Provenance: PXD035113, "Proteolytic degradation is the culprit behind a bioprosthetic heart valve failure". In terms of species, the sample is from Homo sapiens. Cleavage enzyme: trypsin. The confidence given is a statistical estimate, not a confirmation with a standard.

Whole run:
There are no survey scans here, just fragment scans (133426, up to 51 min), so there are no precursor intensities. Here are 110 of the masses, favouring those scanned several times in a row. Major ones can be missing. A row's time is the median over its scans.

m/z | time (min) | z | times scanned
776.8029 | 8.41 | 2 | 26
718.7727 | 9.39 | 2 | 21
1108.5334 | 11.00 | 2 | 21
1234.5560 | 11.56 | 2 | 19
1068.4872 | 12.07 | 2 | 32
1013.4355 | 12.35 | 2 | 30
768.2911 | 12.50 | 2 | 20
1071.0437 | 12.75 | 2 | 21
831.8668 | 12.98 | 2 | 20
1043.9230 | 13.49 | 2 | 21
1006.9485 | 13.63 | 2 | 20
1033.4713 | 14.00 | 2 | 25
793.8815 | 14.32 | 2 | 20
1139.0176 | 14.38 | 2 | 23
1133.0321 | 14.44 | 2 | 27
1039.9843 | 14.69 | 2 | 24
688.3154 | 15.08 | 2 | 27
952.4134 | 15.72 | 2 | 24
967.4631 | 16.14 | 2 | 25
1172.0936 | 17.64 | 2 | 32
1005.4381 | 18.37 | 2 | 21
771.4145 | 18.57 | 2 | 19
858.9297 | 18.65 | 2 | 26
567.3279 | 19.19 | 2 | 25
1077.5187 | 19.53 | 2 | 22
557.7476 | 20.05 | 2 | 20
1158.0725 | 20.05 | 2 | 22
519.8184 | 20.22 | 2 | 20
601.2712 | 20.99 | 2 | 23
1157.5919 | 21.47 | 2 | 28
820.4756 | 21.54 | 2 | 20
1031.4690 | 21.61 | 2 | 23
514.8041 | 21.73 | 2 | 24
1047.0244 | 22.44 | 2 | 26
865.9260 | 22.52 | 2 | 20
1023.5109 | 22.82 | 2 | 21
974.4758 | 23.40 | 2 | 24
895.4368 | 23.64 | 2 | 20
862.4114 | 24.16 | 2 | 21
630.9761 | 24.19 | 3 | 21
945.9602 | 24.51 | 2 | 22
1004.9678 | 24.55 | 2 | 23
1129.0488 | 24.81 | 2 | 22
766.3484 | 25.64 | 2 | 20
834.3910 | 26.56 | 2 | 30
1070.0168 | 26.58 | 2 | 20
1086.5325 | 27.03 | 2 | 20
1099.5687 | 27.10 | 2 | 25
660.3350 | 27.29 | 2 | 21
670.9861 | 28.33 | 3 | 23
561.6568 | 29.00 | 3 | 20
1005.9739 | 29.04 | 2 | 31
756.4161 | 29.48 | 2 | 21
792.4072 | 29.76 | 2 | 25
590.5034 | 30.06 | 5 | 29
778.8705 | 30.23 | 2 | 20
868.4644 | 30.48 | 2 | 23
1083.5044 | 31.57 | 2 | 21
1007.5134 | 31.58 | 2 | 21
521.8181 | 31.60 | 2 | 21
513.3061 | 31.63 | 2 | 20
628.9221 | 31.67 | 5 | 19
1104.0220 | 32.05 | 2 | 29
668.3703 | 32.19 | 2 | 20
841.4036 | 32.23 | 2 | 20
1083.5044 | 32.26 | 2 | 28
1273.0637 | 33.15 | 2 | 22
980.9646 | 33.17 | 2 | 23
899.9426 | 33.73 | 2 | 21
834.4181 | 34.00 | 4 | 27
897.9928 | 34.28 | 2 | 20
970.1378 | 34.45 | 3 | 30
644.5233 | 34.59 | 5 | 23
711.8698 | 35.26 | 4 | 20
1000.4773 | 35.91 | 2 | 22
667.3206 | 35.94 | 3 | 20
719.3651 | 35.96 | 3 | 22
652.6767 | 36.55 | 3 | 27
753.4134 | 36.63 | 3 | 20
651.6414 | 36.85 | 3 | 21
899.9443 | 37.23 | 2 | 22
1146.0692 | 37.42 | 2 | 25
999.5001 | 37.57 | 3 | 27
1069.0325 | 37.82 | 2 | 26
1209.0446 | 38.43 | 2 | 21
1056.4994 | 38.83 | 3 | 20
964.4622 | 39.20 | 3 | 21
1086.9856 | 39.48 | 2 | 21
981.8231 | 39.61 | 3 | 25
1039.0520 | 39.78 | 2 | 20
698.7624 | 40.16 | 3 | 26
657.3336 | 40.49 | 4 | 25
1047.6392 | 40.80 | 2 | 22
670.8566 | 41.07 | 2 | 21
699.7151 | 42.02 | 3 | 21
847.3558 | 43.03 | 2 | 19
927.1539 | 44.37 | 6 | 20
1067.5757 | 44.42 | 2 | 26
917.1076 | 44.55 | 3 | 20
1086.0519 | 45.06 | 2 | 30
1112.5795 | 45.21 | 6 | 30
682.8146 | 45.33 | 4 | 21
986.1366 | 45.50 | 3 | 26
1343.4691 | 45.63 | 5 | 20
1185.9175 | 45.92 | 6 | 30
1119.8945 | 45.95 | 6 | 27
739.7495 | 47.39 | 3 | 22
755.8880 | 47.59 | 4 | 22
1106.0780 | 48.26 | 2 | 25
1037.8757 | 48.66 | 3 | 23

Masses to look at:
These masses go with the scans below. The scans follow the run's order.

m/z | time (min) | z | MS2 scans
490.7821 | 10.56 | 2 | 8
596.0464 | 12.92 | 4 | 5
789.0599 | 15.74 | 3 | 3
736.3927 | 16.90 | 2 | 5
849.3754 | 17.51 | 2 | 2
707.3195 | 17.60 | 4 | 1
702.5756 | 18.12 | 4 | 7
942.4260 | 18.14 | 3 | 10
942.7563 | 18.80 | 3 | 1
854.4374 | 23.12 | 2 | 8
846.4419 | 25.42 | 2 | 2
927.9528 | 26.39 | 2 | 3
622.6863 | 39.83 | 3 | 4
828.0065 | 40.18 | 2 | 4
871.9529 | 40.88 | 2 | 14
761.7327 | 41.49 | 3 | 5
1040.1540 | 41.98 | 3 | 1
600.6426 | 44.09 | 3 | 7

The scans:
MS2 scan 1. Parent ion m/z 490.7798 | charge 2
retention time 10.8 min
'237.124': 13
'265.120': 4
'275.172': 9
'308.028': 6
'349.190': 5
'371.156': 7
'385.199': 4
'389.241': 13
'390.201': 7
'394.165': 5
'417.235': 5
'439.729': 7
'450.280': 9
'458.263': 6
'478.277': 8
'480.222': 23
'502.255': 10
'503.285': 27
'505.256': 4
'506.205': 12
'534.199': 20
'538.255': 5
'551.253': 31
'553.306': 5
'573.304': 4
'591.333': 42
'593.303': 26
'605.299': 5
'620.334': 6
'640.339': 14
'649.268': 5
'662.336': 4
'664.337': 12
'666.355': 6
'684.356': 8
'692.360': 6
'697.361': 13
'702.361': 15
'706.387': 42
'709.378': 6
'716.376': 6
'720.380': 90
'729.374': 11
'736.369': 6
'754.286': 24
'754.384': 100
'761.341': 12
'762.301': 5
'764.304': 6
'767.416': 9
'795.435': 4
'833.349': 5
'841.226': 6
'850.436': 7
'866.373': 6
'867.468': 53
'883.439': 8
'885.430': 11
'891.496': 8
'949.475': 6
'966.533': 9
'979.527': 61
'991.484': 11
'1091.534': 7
Fragment assignments: -
Sequence: not identified

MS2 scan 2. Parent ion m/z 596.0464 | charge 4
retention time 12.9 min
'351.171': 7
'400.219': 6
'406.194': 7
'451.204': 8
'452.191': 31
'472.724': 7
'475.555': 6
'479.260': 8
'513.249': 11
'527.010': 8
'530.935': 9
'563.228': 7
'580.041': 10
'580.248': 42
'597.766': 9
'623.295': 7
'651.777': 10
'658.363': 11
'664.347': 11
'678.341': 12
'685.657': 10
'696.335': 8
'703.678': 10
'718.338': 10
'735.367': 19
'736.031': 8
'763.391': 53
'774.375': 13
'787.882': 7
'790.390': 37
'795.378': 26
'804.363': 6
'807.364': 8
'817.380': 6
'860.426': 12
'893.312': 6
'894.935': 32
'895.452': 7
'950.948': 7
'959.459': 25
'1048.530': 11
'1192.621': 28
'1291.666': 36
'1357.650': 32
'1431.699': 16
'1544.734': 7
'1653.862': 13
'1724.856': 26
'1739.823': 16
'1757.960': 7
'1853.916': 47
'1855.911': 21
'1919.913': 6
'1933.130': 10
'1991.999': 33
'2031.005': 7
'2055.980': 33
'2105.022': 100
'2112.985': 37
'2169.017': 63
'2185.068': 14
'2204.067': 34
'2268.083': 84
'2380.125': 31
Fragment assignments: 678.341 [y11^2] | 795.378 [y13^2] | 894.935 [y15^2] | 959.459 [y16^2] | 685.657 [y17^3] | 2169.017 [y19] | 2268.083 [y20] | 664.347 [b7] | 1048.530 [y9-CH4SO] | 1291.666 [y11-CH4SO] | 763.391 [y13-CH4SO^2] | 1853.916 [y16-CH4SO] | 950.948 [y16-NH3^2] | 2105.022 [y19-CH4SO] | 774.375 [b8-H2O] | 400.219 [internal ASLQ]
Sequence: IVGGHEAQPHSRPYM(ox)ASLQMR (prob. 0.45) or IVGGHEAQPHSRPYMASLQM(ox)R (prob. 0.25)
These differ only in where the modification sits.

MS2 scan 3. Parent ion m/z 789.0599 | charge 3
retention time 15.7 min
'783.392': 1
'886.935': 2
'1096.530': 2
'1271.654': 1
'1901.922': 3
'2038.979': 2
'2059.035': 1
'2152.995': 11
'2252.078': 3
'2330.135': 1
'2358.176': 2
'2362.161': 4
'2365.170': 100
Fragment assignments: 1096.530 [y9] | 886.935 [y15^2] | 1901.922 [y16] | 2038.979 [y17] | 2152.995 [y19] | 2252.078 [y20] | 783.392 [p-NH3^3] | 2365.170 [p]
Sequence: IVGGHEAQPHSRPYMASLQMR (prob. 0.90)

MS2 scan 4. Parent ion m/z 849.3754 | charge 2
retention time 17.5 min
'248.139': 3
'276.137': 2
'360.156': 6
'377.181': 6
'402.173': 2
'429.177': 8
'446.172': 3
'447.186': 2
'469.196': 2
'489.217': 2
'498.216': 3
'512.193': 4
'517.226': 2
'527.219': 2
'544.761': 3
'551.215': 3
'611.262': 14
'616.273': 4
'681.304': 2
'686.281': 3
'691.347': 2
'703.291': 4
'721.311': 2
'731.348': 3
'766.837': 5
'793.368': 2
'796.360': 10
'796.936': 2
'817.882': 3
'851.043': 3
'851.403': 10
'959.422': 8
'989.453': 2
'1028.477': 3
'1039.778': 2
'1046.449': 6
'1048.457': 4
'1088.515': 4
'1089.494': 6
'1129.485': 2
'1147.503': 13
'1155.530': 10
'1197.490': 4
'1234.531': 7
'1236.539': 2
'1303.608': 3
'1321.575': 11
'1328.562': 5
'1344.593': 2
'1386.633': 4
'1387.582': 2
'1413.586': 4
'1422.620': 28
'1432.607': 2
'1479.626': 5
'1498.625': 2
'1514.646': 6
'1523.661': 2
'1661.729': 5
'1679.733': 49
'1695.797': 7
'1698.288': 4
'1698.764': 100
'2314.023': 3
Fragment assignments: 469.196 [y4] | 796.360 [y7] | 959.422 [y8] | 1046.449 [y9] | 1147.503 [y10] | 1234.531 [y11] | 1321.575 [y12] | 1422.620 [y13] | 276.137 [b2] | 377.181 [b3] | 1344.593 [b12] | 766.837 [b14^2] | 1129.485 [y10-H2O] | 703.291 [y13-NH3^2] | 360.156 [b3-NH3] | 447.186 [b4-NH3] | 721.311 [b7-H2O] | 1413.586 [b13-H2O] | 1514.646 [b14-H2O] | 248.139 [a2]
Sequence: QFTSSTSYNRGDSTF (prob. 0.99)

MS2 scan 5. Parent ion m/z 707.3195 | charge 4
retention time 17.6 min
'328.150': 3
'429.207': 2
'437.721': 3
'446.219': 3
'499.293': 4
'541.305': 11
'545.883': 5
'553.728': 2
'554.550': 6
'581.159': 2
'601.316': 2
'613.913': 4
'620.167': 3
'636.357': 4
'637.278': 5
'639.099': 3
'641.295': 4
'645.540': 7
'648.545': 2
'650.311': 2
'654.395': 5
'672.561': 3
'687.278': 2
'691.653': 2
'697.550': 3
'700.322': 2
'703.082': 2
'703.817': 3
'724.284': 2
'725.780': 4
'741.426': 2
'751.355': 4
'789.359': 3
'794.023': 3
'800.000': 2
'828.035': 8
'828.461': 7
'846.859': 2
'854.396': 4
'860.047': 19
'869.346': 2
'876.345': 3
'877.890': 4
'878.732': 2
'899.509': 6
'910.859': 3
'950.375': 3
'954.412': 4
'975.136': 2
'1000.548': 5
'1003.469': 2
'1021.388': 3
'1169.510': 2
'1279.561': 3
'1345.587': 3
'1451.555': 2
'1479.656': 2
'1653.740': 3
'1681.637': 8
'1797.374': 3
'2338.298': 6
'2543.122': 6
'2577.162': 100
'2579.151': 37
Fragment assignments: 541.305 [y5] | 654.395 [y6] | 741.426 [y7] | 828.461 [y8] | 899.509 [y9] | 1000.548 [y10] | 954.412 [y17^2] | 794.023 [y21^3] | 860.047 [y23^3] | 429.207 [b4-H2O]
Sequence: FTPTETNKAEQ(deam)C(cam)C(cam)EETASSISLHGK (prob. 0.70) or FTPTETN(deam)KAEQC(cam)C(cam)EETASSISLHGK (prob. 0.15)
These differ only in where the modification sits.

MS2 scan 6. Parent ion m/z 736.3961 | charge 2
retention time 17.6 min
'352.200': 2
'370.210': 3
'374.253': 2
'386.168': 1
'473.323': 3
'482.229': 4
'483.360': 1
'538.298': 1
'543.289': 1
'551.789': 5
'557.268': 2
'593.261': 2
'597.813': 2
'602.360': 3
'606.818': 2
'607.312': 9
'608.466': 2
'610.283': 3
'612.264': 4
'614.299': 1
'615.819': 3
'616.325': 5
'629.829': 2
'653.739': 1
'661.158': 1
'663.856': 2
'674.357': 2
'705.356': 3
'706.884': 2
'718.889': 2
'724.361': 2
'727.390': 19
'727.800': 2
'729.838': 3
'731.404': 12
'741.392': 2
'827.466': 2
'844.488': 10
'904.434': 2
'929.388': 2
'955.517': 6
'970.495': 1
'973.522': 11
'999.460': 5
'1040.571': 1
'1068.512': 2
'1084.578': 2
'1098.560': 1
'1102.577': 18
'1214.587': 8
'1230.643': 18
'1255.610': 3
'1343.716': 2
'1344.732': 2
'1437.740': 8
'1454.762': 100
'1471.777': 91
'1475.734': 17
Fragment assignments: 374.253 [y3] | 473.323 [y4] | 602.360 [y5] | 731.404 [y6] | 844.488 [y7] | 973.522 [y8] | 1102.577 [y9] | 551.789 [y9^2] | 1230.643 [y10] | 615.819 [y10^2] | 1343.716 [y11] | 370.210 [b3] | 741.392 [b6] | 999.460 [b8] | 827.466 [y7-NH3] | 955.517 [y8-H2O] | 1084.578 [y9-H2O] | 606.818 [y10-H2O^2] | 607.312 [y10-NH3^2] | 663.856 [y11-NH3^2] | 352.200 [b3-H2O] | 482.229 [b4-NH3] | 610.283 [b5-H2O] | 724.361 [b6-NH3] | 727.390 [p-H2O^2] | 1471.777 [p]
Sequence: QLQEELEEVKAR (prob. 0.90)

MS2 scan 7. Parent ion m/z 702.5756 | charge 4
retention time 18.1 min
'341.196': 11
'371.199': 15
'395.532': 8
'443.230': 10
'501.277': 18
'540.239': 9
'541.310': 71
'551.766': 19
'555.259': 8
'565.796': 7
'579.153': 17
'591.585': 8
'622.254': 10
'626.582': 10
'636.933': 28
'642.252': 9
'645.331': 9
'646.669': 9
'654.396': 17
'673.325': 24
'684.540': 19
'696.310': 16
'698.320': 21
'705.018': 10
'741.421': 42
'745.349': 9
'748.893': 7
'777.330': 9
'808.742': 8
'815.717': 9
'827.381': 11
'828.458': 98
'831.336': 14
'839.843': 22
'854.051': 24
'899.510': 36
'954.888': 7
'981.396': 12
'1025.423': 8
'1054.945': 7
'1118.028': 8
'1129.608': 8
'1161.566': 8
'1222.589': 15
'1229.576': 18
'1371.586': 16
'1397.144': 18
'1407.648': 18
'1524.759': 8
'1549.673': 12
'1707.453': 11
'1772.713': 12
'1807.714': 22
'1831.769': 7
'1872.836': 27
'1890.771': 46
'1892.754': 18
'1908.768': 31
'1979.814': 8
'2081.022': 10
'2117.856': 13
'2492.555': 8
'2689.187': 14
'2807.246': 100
Fragment assignments: 341.196 [y3] | 541.310 [y5] | 654.396 [y6] | 741.421 [y7] | 828.458 [y8] | 899.510 [y9] | 827.381 [y22^3] | 1229.576 [b11] | 839.843 [b14^2] | 1807.714 [b15] | 1908.768 [b16] | 954.888 [b16^2] | 1979.814 [b17] | 540.239 [b5-H2O] | 1371.586 [b12-H2O] | 831.336 [b14-NH3^2] | 1890.771 [b16-H2O] | 981.396 [b17-H2O^2] | 1025.423 [b18-NH3^2] | 698.320 [p-NH3^4] | 2807.246 [p] | 579.153 [internal C(cam)C(cam)EE]
Sequence: FT(-h2o)PTETNKAEQC(cam)C(cam)EETASSISLHGK (prob. 0.10) or FTPT(-h2o)ETNKAEQC(cam)C(cam)EETASSISLHGK (prob. 0.10) or FTPTE(-h2o)TNKAEQC(cam)C(cam)EETASSISLHGK (prob. 0.05)
These differ only in where the modification sits.

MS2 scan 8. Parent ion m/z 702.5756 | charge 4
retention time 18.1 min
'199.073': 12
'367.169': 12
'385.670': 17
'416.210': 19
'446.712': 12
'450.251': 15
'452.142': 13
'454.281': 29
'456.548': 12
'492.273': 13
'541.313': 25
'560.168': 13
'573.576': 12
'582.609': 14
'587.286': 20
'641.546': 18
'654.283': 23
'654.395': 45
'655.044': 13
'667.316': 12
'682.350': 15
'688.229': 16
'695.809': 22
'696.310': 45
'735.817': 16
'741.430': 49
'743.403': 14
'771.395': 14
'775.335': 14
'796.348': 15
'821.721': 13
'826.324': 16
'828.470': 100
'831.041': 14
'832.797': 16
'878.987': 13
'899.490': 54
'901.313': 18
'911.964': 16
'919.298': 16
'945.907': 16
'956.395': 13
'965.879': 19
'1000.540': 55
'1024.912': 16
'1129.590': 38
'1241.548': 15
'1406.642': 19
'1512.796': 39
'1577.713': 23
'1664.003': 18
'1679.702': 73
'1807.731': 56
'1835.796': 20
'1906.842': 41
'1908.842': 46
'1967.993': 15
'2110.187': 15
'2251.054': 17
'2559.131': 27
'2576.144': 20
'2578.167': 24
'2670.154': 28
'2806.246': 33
Fragment assignments: 454.281 [y4] | 541.313 [y5] | 654.395 [y6] | 741.430 [y7] | 828.470 [y8] | 899.490 [y9] | 450.251 [y9^2] | 1000.540 [y10] | 1129.590 [y11] | 1835.796 [y16] | 1906.842 [y17] | 775.335 [b13^2] | 1807.731 [b15] | 2559.131 [y23-H2O] | 1024.912 [b18-H2O^2]
Sequence: FT(-h2o)PTETNKAEQC(cam)C(cam)EETASSISLHGK (prob. 0.20) or FTPT(-h2o)ETNKAEQC(cam)C(cam)EETASSISLHGK (prob. 0.20) or FTPTET(-h2o)NKAEQC(cam)C(cam)EETASSISLHGK (prob. 0.20) or FTPTE(-h2o)TNKAEQC(cam)C(cam)EETASSISLHGK (prob. 0.10)
These differ only in where the modification sits.

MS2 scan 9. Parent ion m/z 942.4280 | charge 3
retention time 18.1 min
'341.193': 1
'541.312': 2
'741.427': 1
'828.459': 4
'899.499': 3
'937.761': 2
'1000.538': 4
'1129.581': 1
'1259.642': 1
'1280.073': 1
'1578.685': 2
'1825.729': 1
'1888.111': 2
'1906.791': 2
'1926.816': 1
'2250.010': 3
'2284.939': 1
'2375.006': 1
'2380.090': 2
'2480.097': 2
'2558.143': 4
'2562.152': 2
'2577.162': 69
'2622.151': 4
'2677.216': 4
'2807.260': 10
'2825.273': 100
Fragment assignments: 341.193 [y3] | 541.312 [y5] | 741.427 [y7] | 828.459 [y8] | 899.499 [y9] | 1000.538 [y10] | 1129.581 [y11] | 1578.685 [y14] | 1906.791 [y17] | 2250.010 [y20] | 2480.097 [y22] | 2577.162 [y23] | 1825.729 [b15] | 1926.816 [b16] | 2284.939 [b20] | 2622.151 [b23] | 1280.073 [y23-H2O^2] | 2825.273 [p]
Sequence: FTPTETNKAEQC(cam)C(cam)EETASSISLHGK (prob. 0.99)

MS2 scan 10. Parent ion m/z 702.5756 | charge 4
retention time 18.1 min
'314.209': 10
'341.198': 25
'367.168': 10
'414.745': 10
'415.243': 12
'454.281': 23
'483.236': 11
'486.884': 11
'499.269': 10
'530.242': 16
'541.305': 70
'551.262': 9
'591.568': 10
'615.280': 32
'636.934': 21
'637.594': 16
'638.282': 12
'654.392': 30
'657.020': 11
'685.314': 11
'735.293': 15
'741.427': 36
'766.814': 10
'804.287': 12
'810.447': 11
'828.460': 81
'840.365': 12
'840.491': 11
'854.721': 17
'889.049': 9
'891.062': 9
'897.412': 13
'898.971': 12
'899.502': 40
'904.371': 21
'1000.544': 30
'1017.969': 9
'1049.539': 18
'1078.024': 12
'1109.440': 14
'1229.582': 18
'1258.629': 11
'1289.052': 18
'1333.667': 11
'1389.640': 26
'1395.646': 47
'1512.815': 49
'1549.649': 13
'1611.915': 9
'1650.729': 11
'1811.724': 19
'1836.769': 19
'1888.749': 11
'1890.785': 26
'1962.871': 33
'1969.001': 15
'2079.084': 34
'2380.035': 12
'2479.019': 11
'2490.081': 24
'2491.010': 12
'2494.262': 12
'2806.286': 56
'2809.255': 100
Fragment assignments: 341.198 [y3] | 454.281 [y4] | 541.305 [y5] | 654.392 [y6] | 741.427 [y7] | 828.460 [y8] | 899.502 [y9] | 1000.544 [y10] | 1258.629 [y12] | 1017.969 [y18^2] | 551.262 [b10^2] | 1229.582 [b11] | 1549.649 [b13] | 904.371 [b15^2] | 810.447 [y8-H2O] | 766.814 [b13-NH3^2] | 1890.785 [b16-H2O] | 314.209 [internal ISL]
Sequence: FT(-h2o)PTETNKAEQC(cam)C(cam)EETASSISLHGK (prob. 0.25) or FTPTET(-h2o)NKAEQC(cam)C(cam)EETASSISLHGK (prob. 0.25) or FTPT(-h2o)ETNKAEQC(cam)C(cam)EETASSISLHGK (prob. 0.25) or FTPTE(-h2o)TNKAEQC(cam)C(cam)EETASSISLHGK (prob. 0.10)
These differ only in where the modification sits.

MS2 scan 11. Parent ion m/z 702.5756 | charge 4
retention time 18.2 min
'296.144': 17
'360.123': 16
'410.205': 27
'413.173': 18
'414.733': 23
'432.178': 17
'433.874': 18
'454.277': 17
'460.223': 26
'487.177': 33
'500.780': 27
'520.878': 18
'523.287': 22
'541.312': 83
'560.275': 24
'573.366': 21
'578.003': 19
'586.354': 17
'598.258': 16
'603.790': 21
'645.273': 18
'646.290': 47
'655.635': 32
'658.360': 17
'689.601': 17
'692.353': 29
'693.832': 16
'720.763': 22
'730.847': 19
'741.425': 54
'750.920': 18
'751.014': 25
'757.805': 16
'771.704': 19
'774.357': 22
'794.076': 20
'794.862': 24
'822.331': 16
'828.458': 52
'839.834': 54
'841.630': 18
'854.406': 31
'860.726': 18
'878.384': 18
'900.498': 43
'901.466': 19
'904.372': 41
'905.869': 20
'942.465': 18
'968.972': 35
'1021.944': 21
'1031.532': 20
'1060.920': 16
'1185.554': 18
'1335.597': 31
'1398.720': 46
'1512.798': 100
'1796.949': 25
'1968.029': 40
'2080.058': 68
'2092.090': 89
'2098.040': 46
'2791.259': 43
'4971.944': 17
Fragment assignments: -
Sequence: unknown

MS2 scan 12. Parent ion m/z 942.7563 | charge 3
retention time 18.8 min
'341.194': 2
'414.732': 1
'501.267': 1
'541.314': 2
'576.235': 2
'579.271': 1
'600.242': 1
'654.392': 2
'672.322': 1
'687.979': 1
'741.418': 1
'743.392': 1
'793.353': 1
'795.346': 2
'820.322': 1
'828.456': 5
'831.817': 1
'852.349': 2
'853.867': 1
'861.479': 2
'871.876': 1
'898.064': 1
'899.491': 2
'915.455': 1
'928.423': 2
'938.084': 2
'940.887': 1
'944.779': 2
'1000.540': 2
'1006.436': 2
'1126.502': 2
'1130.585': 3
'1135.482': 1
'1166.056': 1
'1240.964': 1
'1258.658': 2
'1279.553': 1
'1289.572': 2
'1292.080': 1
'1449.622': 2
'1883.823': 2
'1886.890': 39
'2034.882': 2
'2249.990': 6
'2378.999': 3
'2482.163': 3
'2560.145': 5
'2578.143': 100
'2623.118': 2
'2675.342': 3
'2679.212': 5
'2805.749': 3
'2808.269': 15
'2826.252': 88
Relative to scan 9, the neutral mass is about 0.98 Da heavier. Recurring here: scan 9's y3, y5, y7, y8, y9 and y10. Moved by the same mass: scan 9's b23 to 2623.118, y23 to 2578.143.
Fragment assignments: 341.194 [y3] | 541.314 [y5] | 654.392 [y6] | 741.418 [y7] | 828.456 [y8] | 414.732 [y8^2] | 899.491 [y9] | 1000.540 [y10] | 853.867 [y15^2] | 2578.143 [y23] | 1289.572 [y23^2] | 2679.212 [y24] | 2623.118 [b23] | 2560.145 [y23-H2O] | 2826.252 [p] | 672.322 [internal PTETN(deam)K]
Sequence: FTPTETN(deam)KAEQC(cam)C(cam)EETASSISLHGK (prob. 0.70) or FTPTETNKAEQ(deam)C(cam)C(cam)EETASSISLHGK (prob. 0.05)
These differ only in where the modification sits.

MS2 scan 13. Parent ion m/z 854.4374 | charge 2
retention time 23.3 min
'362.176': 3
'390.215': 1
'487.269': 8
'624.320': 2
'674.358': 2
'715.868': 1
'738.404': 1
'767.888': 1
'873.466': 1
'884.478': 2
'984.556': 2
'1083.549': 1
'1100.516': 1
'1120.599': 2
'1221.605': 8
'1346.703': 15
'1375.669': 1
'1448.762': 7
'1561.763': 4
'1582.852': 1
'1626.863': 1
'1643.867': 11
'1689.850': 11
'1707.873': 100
Fragment assignments: 390.215 [y3] | 487.269 [y4] | 624.320 [y5] | 884.478 [y7] | 1120.599 [y9] | 1346.703 [y11] | 362.176 [b3] | 1221.605 [b10] | 1375.669 [b12] | 1561.763 [b13] | 715.868 [y12-NH3^2] | 1707.873 [p]
Sequence: M(ox)LTPEHVFIHPGWK (prob. 0.99)

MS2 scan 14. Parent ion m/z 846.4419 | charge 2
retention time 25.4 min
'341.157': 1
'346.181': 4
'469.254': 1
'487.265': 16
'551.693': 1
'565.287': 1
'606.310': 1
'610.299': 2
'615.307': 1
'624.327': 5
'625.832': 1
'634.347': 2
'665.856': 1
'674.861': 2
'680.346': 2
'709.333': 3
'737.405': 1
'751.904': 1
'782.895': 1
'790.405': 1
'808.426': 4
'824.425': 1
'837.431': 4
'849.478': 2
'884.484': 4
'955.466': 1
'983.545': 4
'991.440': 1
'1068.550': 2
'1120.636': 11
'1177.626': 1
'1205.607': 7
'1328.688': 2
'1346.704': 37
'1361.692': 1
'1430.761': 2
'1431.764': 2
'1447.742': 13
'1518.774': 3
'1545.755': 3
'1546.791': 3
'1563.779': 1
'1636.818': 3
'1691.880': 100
Relative to scan 13, the neutral mass is about 15.99 Da lighter. Shared peaks include that scan's y4, y5, y7 and y11. Shifted by that mass: scan 13's b3 to 346.181, b10 to 1205.607, b13 to 1545.755.
Fragment assignments: 487.265 [y4] | 624.327 [y5] | 737.405 [y6] | 884.484 [y7] | 983.545 [y8] | 1346.704 [y11] | 1447.742 [y12] | 346.181 [b3] | 709.333 [b6] | 955.466 [b8] | 1068.550 [b9] | 1205.607 [b10] | 680.346 [b12^2] | 1545.755 [b13] | 469.254 [y4-H2O] | 1328.688 [y11-H2O] | 837.431 [p-H2O^2] | 341.157 [internal PGW] | 610.299 [internal PEHVF]
Sequence: MLTPEHVFIHPGWK (prob. 0.99)

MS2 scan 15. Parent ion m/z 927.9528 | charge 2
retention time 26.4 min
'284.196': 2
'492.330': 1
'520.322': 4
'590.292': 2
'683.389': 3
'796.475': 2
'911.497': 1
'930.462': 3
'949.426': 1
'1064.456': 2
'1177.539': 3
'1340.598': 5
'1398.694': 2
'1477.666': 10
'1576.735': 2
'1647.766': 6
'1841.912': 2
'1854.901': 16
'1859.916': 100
Fragment assignments: -
Sequence: not identified

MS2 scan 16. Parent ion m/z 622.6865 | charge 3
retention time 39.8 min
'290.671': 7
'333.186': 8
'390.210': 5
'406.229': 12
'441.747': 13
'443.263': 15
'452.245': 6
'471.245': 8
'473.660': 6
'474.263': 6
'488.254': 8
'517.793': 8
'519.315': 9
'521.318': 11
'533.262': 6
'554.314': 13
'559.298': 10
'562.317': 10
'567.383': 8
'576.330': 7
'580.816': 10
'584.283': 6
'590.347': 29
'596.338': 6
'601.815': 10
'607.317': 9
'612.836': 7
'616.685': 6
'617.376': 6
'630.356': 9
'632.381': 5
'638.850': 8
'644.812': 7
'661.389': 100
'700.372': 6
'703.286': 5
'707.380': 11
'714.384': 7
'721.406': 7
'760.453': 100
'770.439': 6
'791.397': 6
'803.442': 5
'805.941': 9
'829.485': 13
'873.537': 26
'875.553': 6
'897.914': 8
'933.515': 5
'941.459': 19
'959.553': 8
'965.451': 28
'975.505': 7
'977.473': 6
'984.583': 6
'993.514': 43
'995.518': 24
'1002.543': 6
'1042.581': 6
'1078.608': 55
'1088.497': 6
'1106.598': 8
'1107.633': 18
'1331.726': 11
Fragment assignments: 406.229 [y4] | 519.315 [y5] | 590.347 [y6] | 661.389 [y7] | 760.453 [y8] | 873.537 [y9] | 333.186 [b3] | 707.380 [b7] | 993.514 [b10] | 1106.598 [b11] | 638.850 [b13^2] | 984.583 [y10-NH3] | 791.397 [b8-NH3] | 975.505 [b10-H2O] | 488.254 [b10-H2O^2] | 616.685 [p-H2O^3] | 390.210 [internal KGFG]
Sequence: FKGFGGLTGQIVAALSTAK (prob. 0.90)

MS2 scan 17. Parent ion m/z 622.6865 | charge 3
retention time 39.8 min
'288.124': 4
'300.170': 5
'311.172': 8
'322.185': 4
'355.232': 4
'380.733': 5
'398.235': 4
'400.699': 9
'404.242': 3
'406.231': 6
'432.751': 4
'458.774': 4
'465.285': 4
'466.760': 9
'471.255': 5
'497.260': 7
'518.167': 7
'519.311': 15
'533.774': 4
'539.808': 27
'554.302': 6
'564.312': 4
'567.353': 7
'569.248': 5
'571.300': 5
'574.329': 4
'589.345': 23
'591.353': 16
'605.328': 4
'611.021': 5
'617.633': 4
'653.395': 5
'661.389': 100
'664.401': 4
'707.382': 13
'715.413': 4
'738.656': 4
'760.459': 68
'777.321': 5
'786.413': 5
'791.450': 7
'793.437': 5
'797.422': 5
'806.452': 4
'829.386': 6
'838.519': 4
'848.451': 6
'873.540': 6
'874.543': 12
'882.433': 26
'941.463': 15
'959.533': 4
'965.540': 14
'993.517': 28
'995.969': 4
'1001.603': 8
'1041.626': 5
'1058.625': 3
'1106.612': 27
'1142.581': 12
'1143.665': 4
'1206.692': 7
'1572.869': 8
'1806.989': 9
Same precursor as scan 16 and at about the same time. The peaks in common include scan 16's b7, b10, b11, y4, y5, y7, y8 and y9.
Fragment assignments: 406.231 [y4] | 519.311 [y5] | 661.389 [y7] | 760.459 [y8] | 380.733 [y8^2] | 873.540 [y9] | 1001.603 [y10] | 1058.625 [y11] | 707.382 [b7] | 993.517 [b10] | 497.260 [b10^2] | 1106.612 [b11] | 1572.869 [y17-H2O] | 355.232 [internal IVAA]
Sequence: FKGFGGLTGQIVAALSTAK (prob. 0.90)

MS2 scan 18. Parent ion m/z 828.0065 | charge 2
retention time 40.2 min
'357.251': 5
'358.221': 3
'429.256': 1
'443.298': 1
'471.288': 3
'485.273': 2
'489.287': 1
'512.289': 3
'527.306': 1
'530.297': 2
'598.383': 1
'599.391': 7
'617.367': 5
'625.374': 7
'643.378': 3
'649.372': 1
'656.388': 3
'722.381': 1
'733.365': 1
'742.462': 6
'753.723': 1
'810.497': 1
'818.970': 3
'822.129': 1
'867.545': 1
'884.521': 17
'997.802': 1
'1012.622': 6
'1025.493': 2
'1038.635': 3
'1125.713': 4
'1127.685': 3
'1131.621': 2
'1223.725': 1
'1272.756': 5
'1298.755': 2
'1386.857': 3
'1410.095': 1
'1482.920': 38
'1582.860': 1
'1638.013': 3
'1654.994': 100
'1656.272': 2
Fragment assignments: 357.251 [y3] | 617.367 [y5] | 884.521 [y8] | 1012.622 [y9] | 1125.713 [y10] | 1272.756 [y11] | 1482.920 [y13] | 530.297 [b5] | 643.378 [b6] | 1038.635 [b10] | 1298.755 [b12] | 512.289 [b5-H2O] | 625.374 [b6-H2O] | 1654.994 [p] | 599.391 [internal PLFLK]
Sequence: ATPLFLKPGIPYPIK (prob. 0.90)

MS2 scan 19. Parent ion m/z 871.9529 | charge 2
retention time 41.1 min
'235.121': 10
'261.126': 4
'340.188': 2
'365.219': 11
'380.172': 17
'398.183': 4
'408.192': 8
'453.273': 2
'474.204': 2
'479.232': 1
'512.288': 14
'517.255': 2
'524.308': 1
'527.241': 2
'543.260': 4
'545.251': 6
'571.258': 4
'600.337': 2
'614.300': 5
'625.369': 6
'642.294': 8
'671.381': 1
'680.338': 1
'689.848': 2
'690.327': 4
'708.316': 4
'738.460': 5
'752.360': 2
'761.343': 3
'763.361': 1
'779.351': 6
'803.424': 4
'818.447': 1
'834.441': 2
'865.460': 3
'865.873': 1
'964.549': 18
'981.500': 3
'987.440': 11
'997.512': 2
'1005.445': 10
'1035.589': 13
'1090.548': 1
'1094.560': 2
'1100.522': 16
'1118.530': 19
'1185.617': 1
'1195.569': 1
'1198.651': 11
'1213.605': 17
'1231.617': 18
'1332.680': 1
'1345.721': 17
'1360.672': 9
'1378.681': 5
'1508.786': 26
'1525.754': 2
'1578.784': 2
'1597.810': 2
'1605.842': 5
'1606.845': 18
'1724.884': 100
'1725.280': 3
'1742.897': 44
Fragment assignments: 365.219 [y3] | 512.288 [y4] | 625.369 [y5] | 738.460 [y6] | 964.549 [y8] | 1035.589 [y9] | 1198.651 [y10] | 1345.721 [y11] | 1508.786 [y12] | 1605.842 [y13] | 803.424 [y13^2] | 235.121 [b2] | 398.183 [b3] | 545.251 [b4] | 708.316 [b5] | 779.351 [b6] | 1005.445 [b8] | 1118.530 [b9] | 1231.617 [b10] | 1378.681 [b11] | 689.848 [b11^2] | 1525.754 [b12] | 380.172 [b3-H2O] | 527.241 [b4-H2O] | 761.343 [b6-H2O] | 987.440 [b8-H2O] | 1100.522 [b9-H2O] | 1213.605 [b10-H2O] | 1360.672 [b11-H2O] | 1578.784 [b13-H2O] | 517.255 [a4] | 1742.897 [p] | 261.126 [internal PY] | 340.188 [internal PEL] | 408.192 [internal PYF] | 453.273 [internal PELL] | 474.204 [internal YFY] | 479.232 [internal FYAP] | 571.258 [internal PYFY] | 600.337 [internal PELLF] | 642.294 [internal PYFYA]
Sequence: HPYFYAPELLFFAK (prob. 0.99)

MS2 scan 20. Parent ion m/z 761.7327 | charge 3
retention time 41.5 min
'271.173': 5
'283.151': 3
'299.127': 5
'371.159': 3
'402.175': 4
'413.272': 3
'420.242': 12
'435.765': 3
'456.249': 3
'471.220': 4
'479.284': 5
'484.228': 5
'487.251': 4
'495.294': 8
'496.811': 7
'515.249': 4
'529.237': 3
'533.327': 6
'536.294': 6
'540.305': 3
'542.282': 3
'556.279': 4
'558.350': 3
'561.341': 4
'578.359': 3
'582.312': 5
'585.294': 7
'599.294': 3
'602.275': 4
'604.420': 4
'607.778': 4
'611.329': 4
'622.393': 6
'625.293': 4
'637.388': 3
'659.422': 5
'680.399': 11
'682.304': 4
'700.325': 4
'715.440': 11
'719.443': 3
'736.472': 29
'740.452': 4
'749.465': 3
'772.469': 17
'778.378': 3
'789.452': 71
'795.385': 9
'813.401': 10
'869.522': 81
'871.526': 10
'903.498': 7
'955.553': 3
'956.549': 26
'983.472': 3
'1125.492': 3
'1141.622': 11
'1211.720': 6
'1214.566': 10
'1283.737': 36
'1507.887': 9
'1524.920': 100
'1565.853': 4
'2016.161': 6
Fragment assignments: 715.440 [y7] | 772.469 [y8] | 869.522 [y9] | 956.549 [y10] | 371.159 [b4] | 700.325 [b7] | 813.401 [b8] | 1214.566 [b13] | 271.173 [y2-NH3] | 1565.853 [y17-H2O] | 682.304 [b7-H2O] | 795.385 [b8-H2O] | 1125.492 [b12-H2O] | 540.305 [internal PLDTL]
Sequence: ASDPLDTLGSEGALSPGGVASLLR (prob. 0.90)

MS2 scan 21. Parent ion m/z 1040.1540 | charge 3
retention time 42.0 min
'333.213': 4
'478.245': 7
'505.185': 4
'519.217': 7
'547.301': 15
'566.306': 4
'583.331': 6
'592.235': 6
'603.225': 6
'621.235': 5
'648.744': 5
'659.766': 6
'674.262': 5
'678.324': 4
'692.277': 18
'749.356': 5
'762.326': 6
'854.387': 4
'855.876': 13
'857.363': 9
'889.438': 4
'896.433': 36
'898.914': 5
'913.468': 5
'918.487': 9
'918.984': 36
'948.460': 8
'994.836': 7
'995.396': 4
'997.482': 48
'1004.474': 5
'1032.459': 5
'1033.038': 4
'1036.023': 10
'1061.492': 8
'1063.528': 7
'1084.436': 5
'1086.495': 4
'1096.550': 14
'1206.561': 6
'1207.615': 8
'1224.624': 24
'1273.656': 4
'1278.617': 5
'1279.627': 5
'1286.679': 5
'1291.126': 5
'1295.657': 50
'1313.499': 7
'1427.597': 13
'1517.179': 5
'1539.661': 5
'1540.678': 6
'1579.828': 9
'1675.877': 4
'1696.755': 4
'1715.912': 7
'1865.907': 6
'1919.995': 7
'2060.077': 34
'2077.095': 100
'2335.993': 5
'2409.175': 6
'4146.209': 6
Fragment assignments: 547.301 [y5] | 749.356 [y7] | 896.433 [y8] | 997.482 [y9] | 1096.550 [y10] | 1224.624 [y11] | 1295.657 [y12] | 621.235 [b5] | 692.277 [b6] | 1313.499 [b11] | 1539.661 [b13] | 1278.617 [y12-NH3] | 2409.175 [y22-H2O] | 1291.126 [y24-H2O^2] | 603.225 [b5-H2O] | 674.262 [b6-H2O] | 1279.627 [y12-NH3 isotope]
Sequence: EMMQTAMQNTM(ox)LINGIAQVTFDSETAVK (prob. 0.65) or EMMQTAM(ox)QNTMLINGIAQVTFDSETAVK (prob. 0.25)
These differ only in where the modification sits.

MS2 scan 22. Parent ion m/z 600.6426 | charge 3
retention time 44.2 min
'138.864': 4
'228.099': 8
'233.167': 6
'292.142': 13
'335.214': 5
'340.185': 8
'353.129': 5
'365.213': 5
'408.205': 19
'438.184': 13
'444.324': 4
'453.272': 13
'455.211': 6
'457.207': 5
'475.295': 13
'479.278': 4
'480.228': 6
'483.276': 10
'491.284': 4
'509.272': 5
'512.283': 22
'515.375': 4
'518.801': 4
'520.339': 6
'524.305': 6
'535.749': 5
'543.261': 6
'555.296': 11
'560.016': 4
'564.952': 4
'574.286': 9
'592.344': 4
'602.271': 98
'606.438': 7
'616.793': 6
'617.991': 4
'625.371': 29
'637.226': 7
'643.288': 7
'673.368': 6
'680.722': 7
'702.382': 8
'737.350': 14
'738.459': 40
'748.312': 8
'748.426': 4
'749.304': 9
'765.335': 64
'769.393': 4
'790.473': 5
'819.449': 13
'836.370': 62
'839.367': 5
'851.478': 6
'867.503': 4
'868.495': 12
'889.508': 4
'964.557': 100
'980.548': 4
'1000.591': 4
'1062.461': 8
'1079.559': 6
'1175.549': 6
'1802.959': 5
Fragment assignments: 365.213 [y3] | 512.283 [y4] | 625.371 [y5] | 738.459 [y6] | 867.503 [y7] | 964.557 [y8] | 673.368 [y11^2] | 292.142 [b2] | 455.211 [b3] | 602.271 [b4] | 765.335 [b5] | 836.370 [b6] | 1062.461 [b8] | 1175.549 [b9] | 340.185 [internal PEL] | 453.272 [internal PELL]
Sequence: H(cam)PYFYAPELLFFAK (prob. 0.40) or (cam)-HPYFYAPELLFFAK (prob. 0.30)
These differ only in where the modification sits.

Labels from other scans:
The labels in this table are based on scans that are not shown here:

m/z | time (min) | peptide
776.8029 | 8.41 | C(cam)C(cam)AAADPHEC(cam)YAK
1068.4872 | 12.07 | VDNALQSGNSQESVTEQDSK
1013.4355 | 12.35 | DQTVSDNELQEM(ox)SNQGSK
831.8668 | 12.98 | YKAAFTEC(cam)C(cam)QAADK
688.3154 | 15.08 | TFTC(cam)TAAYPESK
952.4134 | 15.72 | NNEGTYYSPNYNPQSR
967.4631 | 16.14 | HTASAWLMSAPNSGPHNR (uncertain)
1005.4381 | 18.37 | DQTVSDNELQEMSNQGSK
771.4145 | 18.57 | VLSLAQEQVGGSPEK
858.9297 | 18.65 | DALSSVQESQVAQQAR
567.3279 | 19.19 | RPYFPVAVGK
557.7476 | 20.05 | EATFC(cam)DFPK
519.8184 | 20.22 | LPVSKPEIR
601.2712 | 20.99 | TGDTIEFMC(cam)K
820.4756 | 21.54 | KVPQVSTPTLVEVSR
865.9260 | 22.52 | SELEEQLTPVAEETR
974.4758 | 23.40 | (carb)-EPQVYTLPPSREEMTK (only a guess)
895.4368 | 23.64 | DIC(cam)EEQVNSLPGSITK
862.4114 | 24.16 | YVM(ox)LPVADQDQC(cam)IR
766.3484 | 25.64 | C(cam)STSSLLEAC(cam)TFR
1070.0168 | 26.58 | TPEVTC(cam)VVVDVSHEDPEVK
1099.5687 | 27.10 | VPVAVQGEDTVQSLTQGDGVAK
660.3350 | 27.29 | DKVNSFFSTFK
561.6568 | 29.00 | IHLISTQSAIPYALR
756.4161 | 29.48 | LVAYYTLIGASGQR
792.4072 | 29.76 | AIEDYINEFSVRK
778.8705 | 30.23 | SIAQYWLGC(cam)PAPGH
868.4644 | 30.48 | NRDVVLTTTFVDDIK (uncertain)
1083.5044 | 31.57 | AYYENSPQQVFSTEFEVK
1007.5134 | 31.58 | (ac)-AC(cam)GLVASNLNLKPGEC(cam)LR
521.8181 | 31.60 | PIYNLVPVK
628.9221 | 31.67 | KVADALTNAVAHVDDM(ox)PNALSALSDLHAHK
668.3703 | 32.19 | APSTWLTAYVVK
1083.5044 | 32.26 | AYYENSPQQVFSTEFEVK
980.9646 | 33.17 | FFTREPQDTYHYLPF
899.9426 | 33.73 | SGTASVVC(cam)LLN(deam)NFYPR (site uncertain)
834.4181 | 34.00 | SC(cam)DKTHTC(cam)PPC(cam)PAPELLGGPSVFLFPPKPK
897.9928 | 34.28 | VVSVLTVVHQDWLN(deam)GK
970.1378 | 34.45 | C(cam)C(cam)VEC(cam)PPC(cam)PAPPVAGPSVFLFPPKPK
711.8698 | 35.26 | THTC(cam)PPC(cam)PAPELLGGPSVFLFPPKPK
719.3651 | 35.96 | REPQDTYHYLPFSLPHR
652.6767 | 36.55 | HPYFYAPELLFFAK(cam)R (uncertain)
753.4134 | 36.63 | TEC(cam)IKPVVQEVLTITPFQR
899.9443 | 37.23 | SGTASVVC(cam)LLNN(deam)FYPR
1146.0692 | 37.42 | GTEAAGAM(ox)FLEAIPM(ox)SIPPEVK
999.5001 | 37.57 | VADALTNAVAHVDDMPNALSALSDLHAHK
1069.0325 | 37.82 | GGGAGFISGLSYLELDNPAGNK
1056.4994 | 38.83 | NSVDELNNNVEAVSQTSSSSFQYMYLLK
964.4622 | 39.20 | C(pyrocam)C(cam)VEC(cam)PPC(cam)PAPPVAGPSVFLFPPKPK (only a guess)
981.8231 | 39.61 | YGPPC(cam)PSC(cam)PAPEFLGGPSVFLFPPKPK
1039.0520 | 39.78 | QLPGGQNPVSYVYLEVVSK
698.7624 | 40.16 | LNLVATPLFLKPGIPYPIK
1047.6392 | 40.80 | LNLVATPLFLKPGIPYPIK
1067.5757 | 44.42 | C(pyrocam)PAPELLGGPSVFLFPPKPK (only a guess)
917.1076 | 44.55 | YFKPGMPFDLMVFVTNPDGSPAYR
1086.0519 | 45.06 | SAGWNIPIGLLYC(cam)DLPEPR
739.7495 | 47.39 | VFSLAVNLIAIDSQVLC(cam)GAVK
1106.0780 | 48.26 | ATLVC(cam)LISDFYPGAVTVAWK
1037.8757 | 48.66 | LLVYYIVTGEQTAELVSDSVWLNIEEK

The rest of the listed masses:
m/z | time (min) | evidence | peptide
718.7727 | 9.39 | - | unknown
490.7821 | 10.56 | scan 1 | unknown
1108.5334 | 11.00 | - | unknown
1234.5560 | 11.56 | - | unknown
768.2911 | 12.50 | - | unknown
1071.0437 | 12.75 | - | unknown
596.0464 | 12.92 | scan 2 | IVGGHEAQPHSRPYM(ox)ASLQMR (only a guess)
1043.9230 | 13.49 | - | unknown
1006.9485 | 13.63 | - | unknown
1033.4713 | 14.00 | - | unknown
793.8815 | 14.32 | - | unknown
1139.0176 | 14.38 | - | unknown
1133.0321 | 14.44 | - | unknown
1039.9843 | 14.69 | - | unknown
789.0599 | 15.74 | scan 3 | IVGGHEAQPHSRPYMASLQMR
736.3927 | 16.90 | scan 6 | QLQEELEEVKAR
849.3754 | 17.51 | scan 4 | QFTSSTSYNRGDSTF
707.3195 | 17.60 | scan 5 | FTPTETNKAEQ(deam)C(cam)C(cam)EETASSISLHGK (uncertain)
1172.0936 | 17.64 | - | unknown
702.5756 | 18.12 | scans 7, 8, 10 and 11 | FT(-h2o)PTETNKAEQC(cam)C(cam)EETASSISLHGK (site uncertain)
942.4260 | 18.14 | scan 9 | FTPTETNKAEQC(cam)C(cam)EETASSISLHGK
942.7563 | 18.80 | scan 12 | FTPTETN(deam)KAEQC(cam)C(cam)EETASSISLHGK (uncertain)
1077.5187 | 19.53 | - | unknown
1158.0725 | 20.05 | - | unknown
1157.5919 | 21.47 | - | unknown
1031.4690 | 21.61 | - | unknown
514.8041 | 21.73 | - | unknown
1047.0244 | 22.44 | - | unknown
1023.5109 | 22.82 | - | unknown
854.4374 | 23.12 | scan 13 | M(ox)LTPEHVFIHPGWK
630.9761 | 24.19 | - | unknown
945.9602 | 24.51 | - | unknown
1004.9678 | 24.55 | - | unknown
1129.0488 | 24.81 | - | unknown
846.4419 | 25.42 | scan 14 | MLTPEHVFIHPGWK
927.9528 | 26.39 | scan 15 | unknown
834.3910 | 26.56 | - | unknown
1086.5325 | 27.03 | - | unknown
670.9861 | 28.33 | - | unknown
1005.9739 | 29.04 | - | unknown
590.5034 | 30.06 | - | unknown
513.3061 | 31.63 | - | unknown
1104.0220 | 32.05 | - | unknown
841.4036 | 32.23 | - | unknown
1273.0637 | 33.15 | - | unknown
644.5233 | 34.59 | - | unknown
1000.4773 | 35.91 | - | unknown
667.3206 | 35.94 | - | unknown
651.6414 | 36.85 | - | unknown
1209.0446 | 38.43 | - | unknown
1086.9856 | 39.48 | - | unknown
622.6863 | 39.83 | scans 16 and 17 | FKGFGGLTGQIVAALSTAK
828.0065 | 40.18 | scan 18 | ATPLFLKPGIPYPIK
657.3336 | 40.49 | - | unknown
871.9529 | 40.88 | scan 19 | HPYFYAPELLFFAK
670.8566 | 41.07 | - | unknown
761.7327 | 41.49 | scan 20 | ASDPLDTLGSEGALSPGGVASLLR
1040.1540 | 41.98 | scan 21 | EMMQTAMQNTM(ox)LINGIAQVTFDSETAVK (site uncertain)
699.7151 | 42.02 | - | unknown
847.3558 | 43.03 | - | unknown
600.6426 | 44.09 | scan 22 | H(cam)PYFYAPELLFFAK (only a guess)
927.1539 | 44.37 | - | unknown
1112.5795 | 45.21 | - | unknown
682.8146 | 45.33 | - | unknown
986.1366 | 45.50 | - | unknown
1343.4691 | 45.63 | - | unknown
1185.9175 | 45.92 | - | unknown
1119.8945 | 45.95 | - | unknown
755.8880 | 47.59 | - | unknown